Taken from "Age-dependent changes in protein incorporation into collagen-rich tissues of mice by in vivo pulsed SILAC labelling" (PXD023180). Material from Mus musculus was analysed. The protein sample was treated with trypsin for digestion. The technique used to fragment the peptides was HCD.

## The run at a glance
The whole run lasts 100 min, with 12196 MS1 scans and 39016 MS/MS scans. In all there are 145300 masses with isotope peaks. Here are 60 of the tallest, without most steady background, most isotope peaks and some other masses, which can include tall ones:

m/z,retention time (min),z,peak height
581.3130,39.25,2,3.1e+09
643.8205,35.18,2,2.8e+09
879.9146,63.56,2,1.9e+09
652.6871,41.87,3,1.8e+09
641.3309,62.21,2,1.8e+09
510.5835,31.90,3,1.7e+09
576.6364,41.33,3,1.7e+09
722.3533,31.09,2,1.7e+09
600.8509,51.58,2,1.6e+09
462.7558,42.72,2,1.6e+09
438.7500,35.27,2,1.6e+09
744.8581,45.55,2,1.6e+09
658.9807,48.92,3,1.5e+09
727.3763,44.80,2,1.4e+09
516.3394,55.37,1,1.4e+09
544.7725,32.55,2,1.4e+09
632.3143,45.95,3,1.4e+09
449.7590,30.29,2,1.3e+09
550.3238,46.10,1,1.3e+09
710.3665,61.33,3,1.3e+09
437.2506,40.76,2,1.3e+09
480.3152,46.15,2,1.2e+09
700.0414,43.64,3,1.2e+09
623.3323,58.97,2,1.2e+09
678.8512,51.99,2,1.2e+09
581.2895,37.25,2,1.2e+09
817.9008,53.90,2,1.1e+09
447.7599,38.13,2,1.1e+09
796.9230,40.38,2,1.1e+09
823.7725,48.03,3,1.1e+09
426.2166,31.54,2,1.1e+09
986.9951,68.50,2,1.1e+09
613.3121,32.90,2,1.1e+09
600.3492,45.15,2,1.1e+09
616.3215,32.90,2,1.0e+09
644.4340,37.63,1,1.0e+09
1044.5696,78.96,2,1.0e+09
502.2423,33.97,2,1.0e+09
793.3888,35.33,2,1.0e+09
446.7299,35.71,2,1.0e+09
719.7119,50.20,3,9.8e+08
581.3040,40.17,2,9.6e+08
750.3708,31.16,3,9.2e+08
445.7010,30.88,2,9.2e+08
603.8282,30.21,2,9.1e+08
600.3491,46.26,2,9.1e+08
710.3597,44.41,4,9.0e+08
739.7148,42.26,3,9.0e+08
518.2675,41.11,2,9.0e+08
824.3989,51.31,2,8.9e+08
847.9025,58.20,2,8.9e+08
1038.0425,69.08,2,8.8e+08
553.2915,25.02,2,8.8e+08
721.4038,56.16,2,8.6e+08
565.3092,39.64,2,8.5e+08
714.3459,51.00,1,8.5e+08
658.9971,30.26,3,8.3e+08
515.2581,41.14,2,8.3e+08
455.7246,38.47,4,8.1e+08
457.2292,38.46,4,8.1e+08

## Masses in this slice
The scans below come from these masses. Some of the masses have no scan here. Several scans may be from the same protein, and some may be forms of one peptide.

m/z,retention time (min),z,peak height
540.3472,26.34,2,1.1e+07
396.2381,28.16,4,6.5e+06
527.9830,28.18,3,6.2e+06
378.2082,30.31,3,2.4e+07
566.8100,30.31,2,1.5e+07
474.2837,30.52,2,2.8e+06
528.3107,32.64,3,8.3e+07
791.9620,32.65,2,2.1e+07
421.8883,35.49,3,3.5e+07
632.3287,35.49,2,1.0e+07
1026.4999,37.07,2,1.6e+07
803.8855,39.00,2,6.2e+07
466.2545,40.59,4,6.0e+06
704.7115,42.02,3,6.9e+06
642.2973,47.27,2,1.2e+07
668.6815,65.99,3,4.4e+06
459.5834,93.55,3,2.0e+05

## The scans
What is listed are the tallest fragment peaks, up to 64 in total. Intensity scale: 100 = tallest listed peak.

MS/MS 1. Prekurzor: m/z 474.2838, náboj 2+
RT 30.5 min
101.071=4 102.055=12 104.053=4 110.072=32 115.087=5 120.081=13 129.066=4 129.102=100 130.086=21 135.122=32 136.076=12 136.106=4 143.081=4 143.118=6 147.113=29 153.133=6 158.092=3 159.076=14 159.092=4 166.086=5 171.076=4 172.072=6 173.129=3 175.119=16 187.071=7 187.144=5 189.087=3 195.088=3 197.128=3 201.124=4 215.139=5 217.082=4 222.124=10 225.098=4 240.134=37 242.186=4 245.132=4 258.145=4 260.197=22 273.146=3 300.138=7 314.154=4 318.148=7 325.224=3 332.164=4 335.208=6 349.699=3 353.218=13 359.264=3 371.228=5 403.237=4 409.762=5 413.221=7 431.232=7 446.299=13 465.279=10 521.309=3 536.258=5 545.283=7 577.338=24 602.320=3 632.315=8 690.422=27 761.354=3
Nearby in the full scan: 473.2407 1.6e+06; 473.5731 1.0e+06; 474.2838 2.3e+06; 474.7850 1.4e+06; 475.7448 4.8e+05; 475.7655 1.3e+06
Candidates:
  EKIMSVIK	near certain
From: Sarcoplasmic/endoplasmic reticulum calcium ATPase 1 (Atp2a1, Q8R429)
Explained peaks: a1 = 102.055, imm M = 104.053, y1-18 = 129.102, y1-17 = 130.086, y1 = 147.113, y4-17^2 = 215.139, b2-18 = 240.134, y2-18 = 242.186, b2 = 258.145, y2 = 260.197, internal MSV-18 = 300.138, internal IMS-18 = 314.154, internal MSV = 318.148, internal IMS = 332.164, b3-18 = 353.218, y3 = 359.264, b3 = 371.228, y7^2 = 409.762, internal IMSV = 431.232, y4 = 446.299, prec-18^2 = 465.279, y5 = 577.338, y6 = 690.422

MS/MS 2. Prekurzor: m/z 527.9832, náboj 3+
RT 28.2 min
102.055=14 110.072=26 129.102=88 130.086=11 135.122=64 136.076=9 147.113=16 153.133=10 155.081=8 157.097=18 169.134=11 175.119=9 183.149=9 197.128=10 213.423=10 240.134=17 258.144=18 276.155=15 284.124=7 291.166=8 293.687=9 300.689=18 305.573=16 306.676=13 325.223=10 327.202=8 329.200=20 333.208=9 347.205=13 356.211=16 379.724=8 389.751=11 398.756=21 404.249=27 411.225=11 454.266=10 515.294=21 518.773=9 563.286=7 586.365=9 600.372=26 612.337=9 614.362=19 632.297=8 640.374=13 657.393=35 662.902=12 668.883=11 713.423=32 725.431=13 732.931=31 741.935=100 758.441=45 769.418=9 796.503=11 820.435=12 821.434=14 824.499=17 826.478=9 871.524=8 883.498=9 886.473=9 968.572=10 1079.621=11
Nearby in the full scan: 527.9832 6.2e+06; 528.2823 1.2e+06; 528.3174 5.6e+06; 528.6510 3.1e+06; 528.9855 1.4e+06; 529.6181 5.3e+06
Candidates:
  VGTTRVPLTGPVKEK	near certain
From: Sarcoplasmic/endoplasmic reticulum calcium ATPase 1 (Atp2a1, Q8R429)
Explained peaks: imm E = 102.055, a2 = 129.102, y1-17 = 130.086, y1 = 147.113, internal GP = 155.081, b2 = 157.097, internal VP-28 = 169.134, internal VP = 197.128, b3-18 = 240.134, b3 = 258.144, y2 = 276.155, y5^2 = 300.689, internal PVK = 325.223, y6^2 = 329.200, b7-18^2 = 347.205, b7^2 = 356.211, y7^2 = 379.724, y3 = 404.249, b9-18^2 = 454.266, b5 = 515.294, a6 = 586.365, y5 = 600.372, b6 = 614.362, y6 = 657.393, y12^2 = 662.902, y13^2 = 713.423, y14-18^2 = 732.931, y14^2 = 741.935, y7 = 758.441, a8 = 796.503, b8 = 824.499, y8 = 871.524, y9 = 968.572, b11 = 1079.621

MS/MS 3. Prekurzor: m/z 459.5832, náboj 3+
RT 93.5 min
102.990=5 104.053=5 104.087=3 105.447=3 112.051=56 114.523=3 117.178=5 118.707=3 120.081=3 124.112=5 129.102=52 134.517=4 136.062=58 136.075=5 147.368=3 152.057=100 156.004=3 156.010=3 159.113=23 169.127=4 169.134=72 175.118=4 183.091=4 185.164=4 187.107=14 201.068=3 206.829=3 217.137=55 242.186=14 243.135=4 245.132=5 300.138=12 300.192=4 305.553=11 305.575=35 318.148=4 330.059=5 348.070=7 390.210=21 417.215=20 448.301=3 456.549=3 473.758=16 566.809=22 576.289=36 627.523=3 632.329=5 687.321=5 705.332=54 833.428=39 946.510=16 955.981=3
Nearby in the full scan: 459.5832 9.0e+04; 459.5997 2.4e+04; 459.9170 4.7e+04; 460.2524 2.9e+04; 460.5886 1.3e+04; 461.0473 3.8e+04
Candidates:
  IMSVIKEWGTGR	near certain
From: Sarcoplasmic/endoplasmic reticulum calcium ATPase 1 (Atp2a1, Q8R429)
Explained peaks: imm M = 104.053, y1 = 175.118, a2 = 217.137, b2 = 245.132, internal MSV-18 = 300.138, internal SVI = 300.192, internal MSV = 318.148, y4 = 390.210, y7^2 = 417.215, y8^2 = 473.758, y10^2 = 566.809, y5 = 576.289, y11^2 = 632.329, y6-18 = 687.321, y6 = 705.332, y7 = 833.428, y8 = 946.510

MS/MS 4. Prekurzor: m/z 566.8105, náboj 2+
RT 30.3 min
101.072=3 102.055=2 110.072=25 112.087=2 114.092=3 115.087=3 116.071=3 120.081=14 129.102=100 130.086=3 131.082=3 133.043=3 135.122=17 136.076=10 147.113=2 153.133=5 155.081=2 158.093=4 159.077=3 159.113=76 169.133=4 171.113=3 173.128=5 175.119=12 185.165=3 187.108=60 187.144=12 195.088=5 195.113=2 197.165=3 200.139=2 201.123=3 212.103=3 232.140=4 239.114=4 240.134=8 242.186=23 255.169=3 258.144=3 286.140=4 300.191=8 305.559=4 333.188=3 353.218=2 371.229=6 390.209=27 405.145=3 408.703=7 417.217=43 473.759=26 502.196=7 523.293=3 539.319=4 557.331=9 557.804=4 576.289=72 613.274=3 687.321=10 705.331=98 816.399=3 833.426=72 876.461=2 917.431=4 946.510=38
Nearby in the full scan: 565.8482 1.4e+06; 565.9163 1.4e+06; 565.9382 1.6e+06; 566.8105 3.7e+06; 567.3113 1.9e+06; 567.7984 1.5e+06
Relative to scan 3, this peptide measures about 244.12 Da lighter. Recurring here: scan 3's y1, y4, y5, y6, y7, y7^2, y8 and y8^2.
Candidates:
  SVIKEWGTGR	near certain
From: Sarcoplasmic/endoplasmic reticulum calcium ATPase 1 (Atp2a1, Q8R429)
Explained peaks: imm E = 102.055, imm R-17 = 112.087, internal GT-28 = 131.082, y1-17 = 158.093, internal GT = 159.077, a2 = 159.113, y1 = 175.119, b2 = 187.108, y2 = 232.140, internal KE-18 = 240.134, internal IK = 242.186, internal KE = 258.144, b3 = 300.191, y3 = 333.188, internal IKE-18 = 353.218, internal IKE = 371.229, y4 = 390.209, y7-17^2 = 408.703, y7^2 = 417.217, y8^2 = 473.759, y9^2 = 523.293, b5-18 = 539.319, b5 = 557.331, prec-18^2 = 557.804, y5 = 576.289, y6-18 = 687.321, y6 = 705.331, y7-17 = 816.399, y7 = 833.426, y8 = 946.510

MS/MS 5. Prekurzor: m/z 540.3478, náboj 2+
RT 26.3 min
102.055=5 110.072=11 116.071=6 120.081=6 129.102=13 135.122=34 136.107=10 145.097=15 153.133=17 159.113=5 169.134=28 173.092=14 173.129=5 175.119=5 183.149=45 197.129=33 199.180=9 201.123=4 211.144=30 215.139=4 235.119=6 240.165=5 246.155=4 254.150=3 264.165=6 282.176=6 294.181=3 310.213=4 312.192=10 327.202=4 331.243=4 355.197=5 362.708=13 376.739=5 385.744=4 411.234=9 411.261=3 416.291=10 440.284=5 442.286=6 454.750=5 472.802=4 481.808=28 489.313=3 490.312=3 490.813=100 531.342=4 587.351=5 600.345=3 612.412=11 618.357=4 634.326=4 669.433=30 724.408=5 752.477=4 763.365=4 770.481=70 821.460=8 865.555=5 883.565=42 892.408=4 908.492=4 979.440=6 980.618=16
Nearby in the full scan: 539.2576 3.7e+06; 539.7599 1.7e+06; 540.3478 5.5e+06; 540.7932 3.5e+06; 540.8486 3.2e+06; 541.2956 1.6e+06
Candidates:
  VPLTGPVK[Label:13C(6)]EK[Label:13C(6)]	near certain
From: Sarcoplasmic/endoplasmic reticulum calcium ATPase 1 (Atp2a1, Q8R429)
Explained peaks: imm E = 102.055, y1-18 = 135.122, y1-17 = 136.107, y1 = 153.133, a2 = 169.134, internal PL-28 = 183.149, b2 = 197.129, internal PL = 211.144, internal LT = 215.139, internal GPV = 254.150, y2-18 = 264.165, y2 = 282.176, internal PLT-18 = 294.181, b3 = 310.213, internal PLT = 312.192, internal PVK[Label:13C(6)] = 331.243, internal TGPV = 355.197, y7-18^2 = 376.739, y7^2 = 385.744, b4 = 411.261, y3 = 416.291, y8^2 = 442.286, y9-18^2 = 481.808, y9^2 = 490.813, prec-18^2 = 531.342, y5 = 612.412, y6 = 669.433, y7-18 = 752.477, y7 = 770.481, y8-18 = 865.555, y8 = 883.565, y9 = 980.618

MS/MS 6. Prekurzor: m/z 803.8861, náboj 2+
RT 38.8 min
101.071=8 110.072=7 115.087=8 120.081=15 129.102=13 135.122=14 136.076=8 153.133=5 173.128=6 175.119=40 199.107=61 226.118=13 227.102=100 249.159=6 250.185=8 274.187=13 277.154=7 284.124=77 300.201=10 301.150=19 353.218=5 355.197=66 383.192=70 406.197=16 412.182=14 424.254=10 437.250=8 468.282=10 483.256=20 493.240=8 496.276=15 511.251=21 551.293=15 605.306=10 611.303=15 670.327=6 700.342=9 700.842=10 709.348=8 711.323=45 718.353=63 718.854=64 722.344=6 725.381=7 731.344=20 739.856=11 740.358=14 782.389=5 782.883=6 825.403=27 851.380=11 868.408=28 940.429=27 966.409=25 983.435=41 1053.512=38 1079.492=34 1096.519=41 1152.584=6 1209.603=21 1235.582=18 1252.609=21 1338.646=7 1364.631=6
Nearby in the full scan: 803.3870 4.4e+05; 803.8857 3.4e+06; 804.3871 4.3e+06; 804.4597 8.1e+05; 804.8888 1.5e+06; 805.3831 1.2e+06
Candidates:
  GAPEGVIDR[Deamidated]C[Carbamidomethyl]NYVR	very likely
From: Sarcoplasmic/endoplasmic reticulum calcium ATPase 1 (Atp2a1, Q8R429)
Explained peaks: a2 = 101.071, imm Y = 136.076, y1 = 175.119, b3 = 226.118, y2 = 274.187, internal PEG = 284.124, internal PEGV = 383.192, b5 = 412.182, y3 = 437.250, a6 = 483.256, b6-18 = 493.240, internal PEGVI = 496.276, b6 = 511.251, y4 = 551.293, internal PEGVID = 611.303, y5 = 711.323, y12-17^2 = 731.344, y12^2 = 739.856, y12^2 M+1 = 740.358, y6-17 = 851.380, y6 = 868.408, y7-17 = 966.409, y7 = 983.435, y8-17 = 1079.492, y8 = 1096.519, y10-17 = 1235.582, y10 = 1252.609, y11-17 = 1364.631

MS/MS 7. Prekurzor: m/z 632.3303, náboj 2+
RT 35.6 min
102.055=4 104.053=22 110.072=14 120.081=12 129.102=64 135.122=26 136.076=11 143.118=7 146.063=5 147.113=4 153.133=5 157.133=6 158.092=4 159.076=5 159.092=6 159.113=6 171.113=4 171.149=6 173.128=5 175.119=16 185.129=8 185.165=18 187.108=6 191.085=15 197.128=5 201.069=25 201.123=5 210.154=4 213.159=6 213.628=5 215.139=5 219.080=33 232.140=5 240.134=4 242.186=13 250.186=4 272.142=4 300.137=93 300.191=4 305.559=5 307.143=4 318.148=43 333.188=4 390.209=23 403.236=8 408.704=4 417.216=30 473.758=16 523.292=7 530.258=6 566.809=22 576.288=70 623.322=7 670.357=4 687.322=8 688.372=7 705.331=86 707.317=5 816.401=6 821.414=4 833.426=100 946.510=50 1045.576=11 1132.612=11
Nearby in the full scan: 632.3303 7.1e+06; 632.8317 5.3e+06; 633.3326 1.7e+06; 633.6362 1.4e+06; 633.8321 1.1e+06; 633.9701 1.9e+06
Compared with scan 3, the neutral mass is about 113.08 Da lighter. The peaks in common include scan 3's y4, y5, y6, y7, y7^2, y8, y8^2 and y10^2.
Candidates:
  MSVIKEWGTGR	near certain
From: Sarcoplasmic/endoplasmic reticulum calcium ATPase 1 (Atp2a1, Q8R429)
Explained peaks: imm E = 102.055, imm M = 104.053, y1-17 = 158.092, internal GT = 159.076, imm W = 159.092, internal SV-28 = 159.113, y1 = 175.119, internal VI-28 = 185.165, internal SV = 187.108, a2 = 191.085, b2-18 = 201.069, internal VI = 213.159, b2 = 219.080, y2 = 232.140, internal IK = 242.186, b3-18 = 300.137, internal SVI = 300.191, b3 = 318.148, y3 = 333.188, y4 = 390.209, y7-17^2 = 408.704, y7^2 = 417.216, y8^2 = 473.758, y9^2 = 523.292, y10^2 = 566.809, y5 = 576.288, prec-18^2 = 623.322, b6-18 = 670.357, y6-18 = 687.322, b6 = 688.372, y6 = 705.331, y7-17 = 816.401, y7 = 833.426, y8 = 946.510, y9 = 1045.576, y10 = 1132.612

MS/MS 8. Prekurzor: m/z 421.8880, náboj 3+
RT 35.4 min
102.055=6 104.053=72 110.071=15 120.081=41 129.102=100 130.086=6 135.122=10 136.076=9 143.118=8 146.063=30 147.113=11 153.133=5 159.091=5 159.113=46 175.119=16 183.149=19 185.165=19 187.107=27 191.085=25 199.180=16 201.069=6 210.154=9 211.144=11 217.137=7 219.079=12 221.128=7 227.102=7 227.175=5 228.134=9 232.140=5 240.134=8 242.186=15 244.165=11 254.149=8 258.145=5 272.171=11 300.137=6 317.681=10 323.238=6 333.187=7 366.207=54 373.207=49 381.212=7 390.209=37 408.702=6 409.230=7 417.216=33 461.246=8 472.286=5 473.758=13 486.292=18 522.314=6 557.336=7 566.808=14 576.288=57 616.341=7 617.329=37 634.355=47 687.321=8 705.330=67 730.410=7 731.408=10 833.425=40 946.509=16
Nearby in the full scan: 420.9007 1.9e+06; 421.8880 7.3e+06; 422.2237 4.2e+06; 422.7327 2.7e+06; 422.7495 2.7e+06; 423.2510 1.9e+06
The same neutral mass as scan 7, at another charge and at about the same time. Shared peaks include scan 7's y4, y5, y6, y7, y7^2, y8, y8^2 and y10^2.
Candidates:
  MSVIKEWGTGR	near certain
From: Sarcoplasmic/endoplasmic reticulum calcium ATPase 1 (Atp2a1, Q8R429)
Explained peaks: imm E = 102.055, imm M = 104.053, imm W = 159.091, y1 = 175.119, a2 = 191.085, b2-18 = 201.069, b2 = 219.079, y2 = 232.140, b3-18 = 300.137, y3 = 333.187, y4 = 390.209, y7-17^2 = 408.702, y7^2 = 417.216, y8^2 = 473.758, y10^2 = 566.808, y5 = 576.288, y6-18 = 687.321, y6 = 705.330, y7 = 833.425, y8 = 946.509

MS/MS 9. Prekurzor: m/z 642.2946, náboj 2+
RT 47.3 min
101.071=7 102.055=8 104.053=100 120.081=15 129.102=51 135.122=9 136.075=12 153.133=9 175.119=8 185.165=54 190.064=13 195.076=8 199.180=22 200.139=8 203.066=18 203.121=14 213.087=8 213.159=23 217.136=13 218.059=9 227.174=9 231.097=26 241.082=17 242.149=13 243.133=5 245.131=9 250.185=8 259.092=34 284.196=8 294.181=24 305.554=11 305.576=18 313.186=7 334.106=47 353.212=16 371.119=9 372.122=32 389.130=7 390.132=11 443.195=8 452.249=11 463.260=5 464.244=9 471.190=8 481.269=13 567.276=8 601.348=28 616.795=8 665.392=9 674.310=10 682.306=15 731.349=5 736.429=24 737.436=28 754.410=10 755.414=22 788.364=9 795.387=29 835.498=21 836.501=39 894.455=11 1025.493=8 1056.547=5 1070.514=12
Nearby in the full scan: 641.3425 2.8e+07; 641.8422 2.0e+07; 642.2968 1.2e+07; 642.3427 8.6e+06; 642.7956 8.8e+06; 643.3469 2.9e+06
Candidates:
  EEMVLDDSAKF	near certain
From: Sarcoplasmic/endoplasmic reticulum calcium ATPase 1 (Atp2a1, Q8R429)
Explained peaks: a1 = 102.055, imm M = 104.053, imm F = 120.081, a2 = 231.097, b2-18 = 241.082, b2 = 259.092, y2 = 294.181, b3-18 = 372.122, internal DDSA = 389.130, b3 = 390.132, y4 = 452.249, b4-18 = 471.190, y5 = 567.276, y6 = 682.306, y7 = 795.387, y8 = 894.455, y9 = 1025.493

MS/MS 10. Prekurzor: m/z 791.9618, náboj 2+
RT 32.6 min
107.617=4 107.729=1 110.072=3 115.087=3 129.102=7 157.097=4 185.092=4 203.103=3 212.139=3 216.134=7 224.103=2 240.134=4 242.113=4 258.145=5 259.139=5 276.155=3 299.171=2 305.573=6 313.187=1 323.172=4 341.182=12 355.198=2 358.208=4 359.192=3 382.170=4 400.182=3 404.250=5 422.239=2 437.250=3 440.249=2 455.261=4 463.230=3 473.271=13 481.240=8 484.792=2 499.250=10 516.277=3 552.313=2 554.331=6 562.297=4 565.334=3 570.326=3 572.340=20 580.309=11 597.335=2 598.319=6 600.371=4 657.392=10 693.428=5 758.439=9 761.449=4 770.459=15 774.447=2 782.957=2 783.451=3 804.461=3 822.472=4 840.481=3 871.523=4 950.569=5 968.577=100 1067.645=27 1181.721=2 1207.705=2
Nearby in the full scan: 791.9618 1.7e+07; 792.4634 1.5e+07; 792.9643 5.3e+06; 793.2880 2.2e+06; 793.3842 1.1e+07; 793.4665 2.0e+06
Relative to scan 2, the neutral mass is about 0.98 Da heavier. Recurring here: that scan's b3, y2, y3, y5, y6, y7, y8 and y9. Shifted by that mass: scan 2's b5 to 516.277.
Candidates:
  VGTTR[Deamidated]VPLTGPVKEK	very likely
From: Sarcoplasmic/endoplasmic reticulum calcium ATPase 1 (Atp2a1, Q8R429)
Explained peaks: a2 = 129.102, b2 = 157.097, internal TT-18 = 185.092, internal TT = 203.103, b3-18 = 240.134, b3 = 258.145, internal TR[Deamidated] = 259.139, y2 = 276.155, b4-18 = 341.182, internal TGPV = 355.198, internal TR[Deamidated]V = 358.208, b4 = 359.192, y3 = 404.250, internal TR[Deamidated]VP = 455.261, y9^2 = 484.792, b5-17 = 499.250, b5 = 516.277, internal PLTGPV = 565.334, b6-18 = 597.335, b6-17 = 598.319, y5 = 600.371, y6 = 657.392, y7 = 758.439, prec-18^2 = 782.957, prec-17^2 = 783.451, y8 = 871.523, y9-18 = 950.569, y9 = 968.577, y10 = 1067.645, y11-17 = 1207.705

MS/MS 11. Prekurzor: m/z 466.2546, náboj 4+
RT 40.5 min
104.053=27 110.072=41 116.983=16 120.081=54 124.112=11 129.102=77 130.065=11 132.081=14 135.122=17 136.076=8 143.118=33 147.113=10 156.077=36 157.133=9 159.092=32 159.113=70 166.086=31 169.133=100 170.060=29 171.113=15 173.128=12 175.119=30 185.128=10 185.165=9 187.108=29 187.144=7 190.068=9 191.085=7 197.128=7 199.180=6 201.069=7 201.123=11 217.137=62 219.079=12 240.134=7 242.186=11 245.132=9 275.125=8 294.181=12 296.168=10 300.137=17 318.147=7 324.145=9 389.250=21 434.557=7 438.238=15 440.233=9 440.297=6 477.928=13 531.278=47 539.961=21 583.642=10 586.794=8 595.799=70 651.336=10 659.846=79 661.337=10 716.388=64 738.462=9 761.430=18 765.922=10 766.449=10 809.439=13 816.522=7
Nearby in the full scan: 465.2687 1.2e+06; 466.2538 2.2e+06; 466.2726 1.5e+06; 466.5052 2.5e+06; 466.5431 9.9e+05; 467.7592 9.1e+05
Compared with scan 3, the neutral mass is about 485.26 Da heavier. The peaks in common include scan 3's b2 and y1. Shifted by that mass, divided by the ion's charge: that scan's y7^2 to 659.846 (y11^2 here), y8^2 to 716.388 (y12^2 here), y10^2 to 809.439 (y14^2 here).
Candidates:
  IMSVIKEWGTGRDTLR	near certain
From: Sarcoplasmic/endoplasmic reticulum calcium ATPase 1 (Atp2a1, Q8R429)
Explained peaks: imm M = 104.053, imm W = 159.092, y1 = 175.119, a2 = 217.137, b2 = 245.132, internal MSV-18 = 300.137, internal MSV = 318.147, y3 = 389.250, y8^2 = 438.238, y11^3 = 440.233, y12^3 = 477.928, y9^2 = 531.278, y14^3 = 539.961, y15^3 = 583.642, y10-18^2 = 586.794, y10^2 = 595.799, y11-17^2 = 651.336, y11^2 = 659.846, y12^2 = 716.388, y13^2 = 765.922, y14^2 = 809.439

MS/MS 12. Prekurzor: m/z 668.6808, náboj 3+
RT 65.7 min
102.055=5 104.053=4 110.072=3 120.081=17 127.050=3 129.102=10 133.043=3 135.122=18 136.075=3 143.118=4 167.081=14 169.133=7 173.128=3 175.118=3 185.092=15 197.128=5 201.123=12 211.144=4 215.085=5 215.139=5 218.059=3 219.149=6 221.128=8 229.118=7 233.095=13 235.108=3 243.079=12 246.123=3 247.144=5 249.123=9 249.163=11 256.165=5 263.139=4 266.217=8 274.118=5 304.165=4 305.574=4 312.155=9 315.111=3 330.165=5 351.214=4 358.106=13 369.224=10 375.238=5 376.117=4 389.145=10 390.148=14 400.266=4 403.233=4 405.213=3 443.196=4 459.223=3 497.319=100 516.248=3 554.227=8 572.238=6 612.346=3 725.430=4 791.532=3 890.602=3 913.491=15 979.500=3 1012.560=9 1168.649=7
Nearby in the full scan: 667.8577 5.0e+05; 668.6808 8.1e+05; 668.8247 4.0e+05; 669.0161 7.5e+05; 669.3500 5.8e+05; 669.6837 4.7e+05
Candidates:
  EMDLTFVGVVGMLDPPRK	very likely
From: Sarcoplasmic/endoplasmic reticulum calcium ATPase 1 (Atp2a1, Q8R429)
Explained peaks: a1 = 102.055, imm M = 104.053, imm F = 120.081, y1-18 = 129.102, internal LT-18 = 197.128, internal DL-28 = 201.123, internal LT = 215.139, internal FV-28 = 219.149, internal TF-28 = 221.128, internal DL = 229.118, a2 = 233.095, b2-18 = 243.079, internal FV = 247.144, internal TF = 249.123, y4^2 = 249.163, internal VGV = 256.165, internal FVG = 304.165, internal DLT-18 = 312.155, internal DLT = 330.165, internal PPR = 351.214, b3-18 = 358.106, b3 = 376.117, y3 = 400.266, internal FVGV = 403.233, internal TFVG = 405.213, y4 = 497.319, b5-18 = 572.238, y5 = 612.346, y6 = 725.430, y8 = 913.491, y9 = 1012.560, y11 = 1168.649

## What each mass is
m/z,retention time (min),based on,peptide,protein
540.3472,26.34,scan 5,VPLTGPVK[Label:13C(6)]EK[Label:13C(6)],Atp2a1
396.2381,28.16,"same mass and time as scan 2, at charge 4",VGTTRVPLTGPVKEK,Atp2a1
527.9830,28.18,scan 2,VGTTRVPLTGPVKEK,Atp2a1
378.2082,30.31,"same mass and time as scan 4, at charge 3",SVIKEWGTGR,Atp2a1
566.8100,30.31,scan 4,SVIKEWGTGR,Atp2a1
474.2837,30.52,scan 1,EKIMSVIK,Atp2a1
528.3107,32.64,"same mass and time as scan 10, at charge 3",VGTTR[Deamidated]VPLTGPVKEK,Atp2a1
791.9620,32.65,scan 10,VGTTR[Deamidated]VPLTGPVKEK,Atp2a1
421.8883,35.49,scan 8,MSVIKEWGTGR,Atp2a1
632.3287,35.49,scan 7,MSVIKEWGTGR,Atp2a1
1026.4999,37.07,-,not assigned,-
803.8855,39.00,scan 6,GAPEGVIDR[Deamidated]C[Carbamidomethyl]NYVR,Atp2a1
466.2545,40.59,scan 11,IMSVIKEWGTGRDTLR,Atp2a1
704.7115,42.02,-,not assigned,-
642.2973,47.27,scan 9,EEMVLDDSAKF,Atp2a1
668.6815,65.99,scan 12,EMDLTFVGVVGMLDPPRK,Atp2a1
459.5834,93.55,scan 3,IMSVIKEWGTGR,Atp2a1

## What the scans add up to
- Scans 1, 2, 3, 4, 5, 6, 7, 8, 9, 10, 11 and 12: 10 peptides of Sarcoplasmic/endoplasmic reticulum calcium ATPase 1 (Atp2a1, Q8R429). These scans cover residues 516-560, 574-584 and 588-605 of its 994 residues.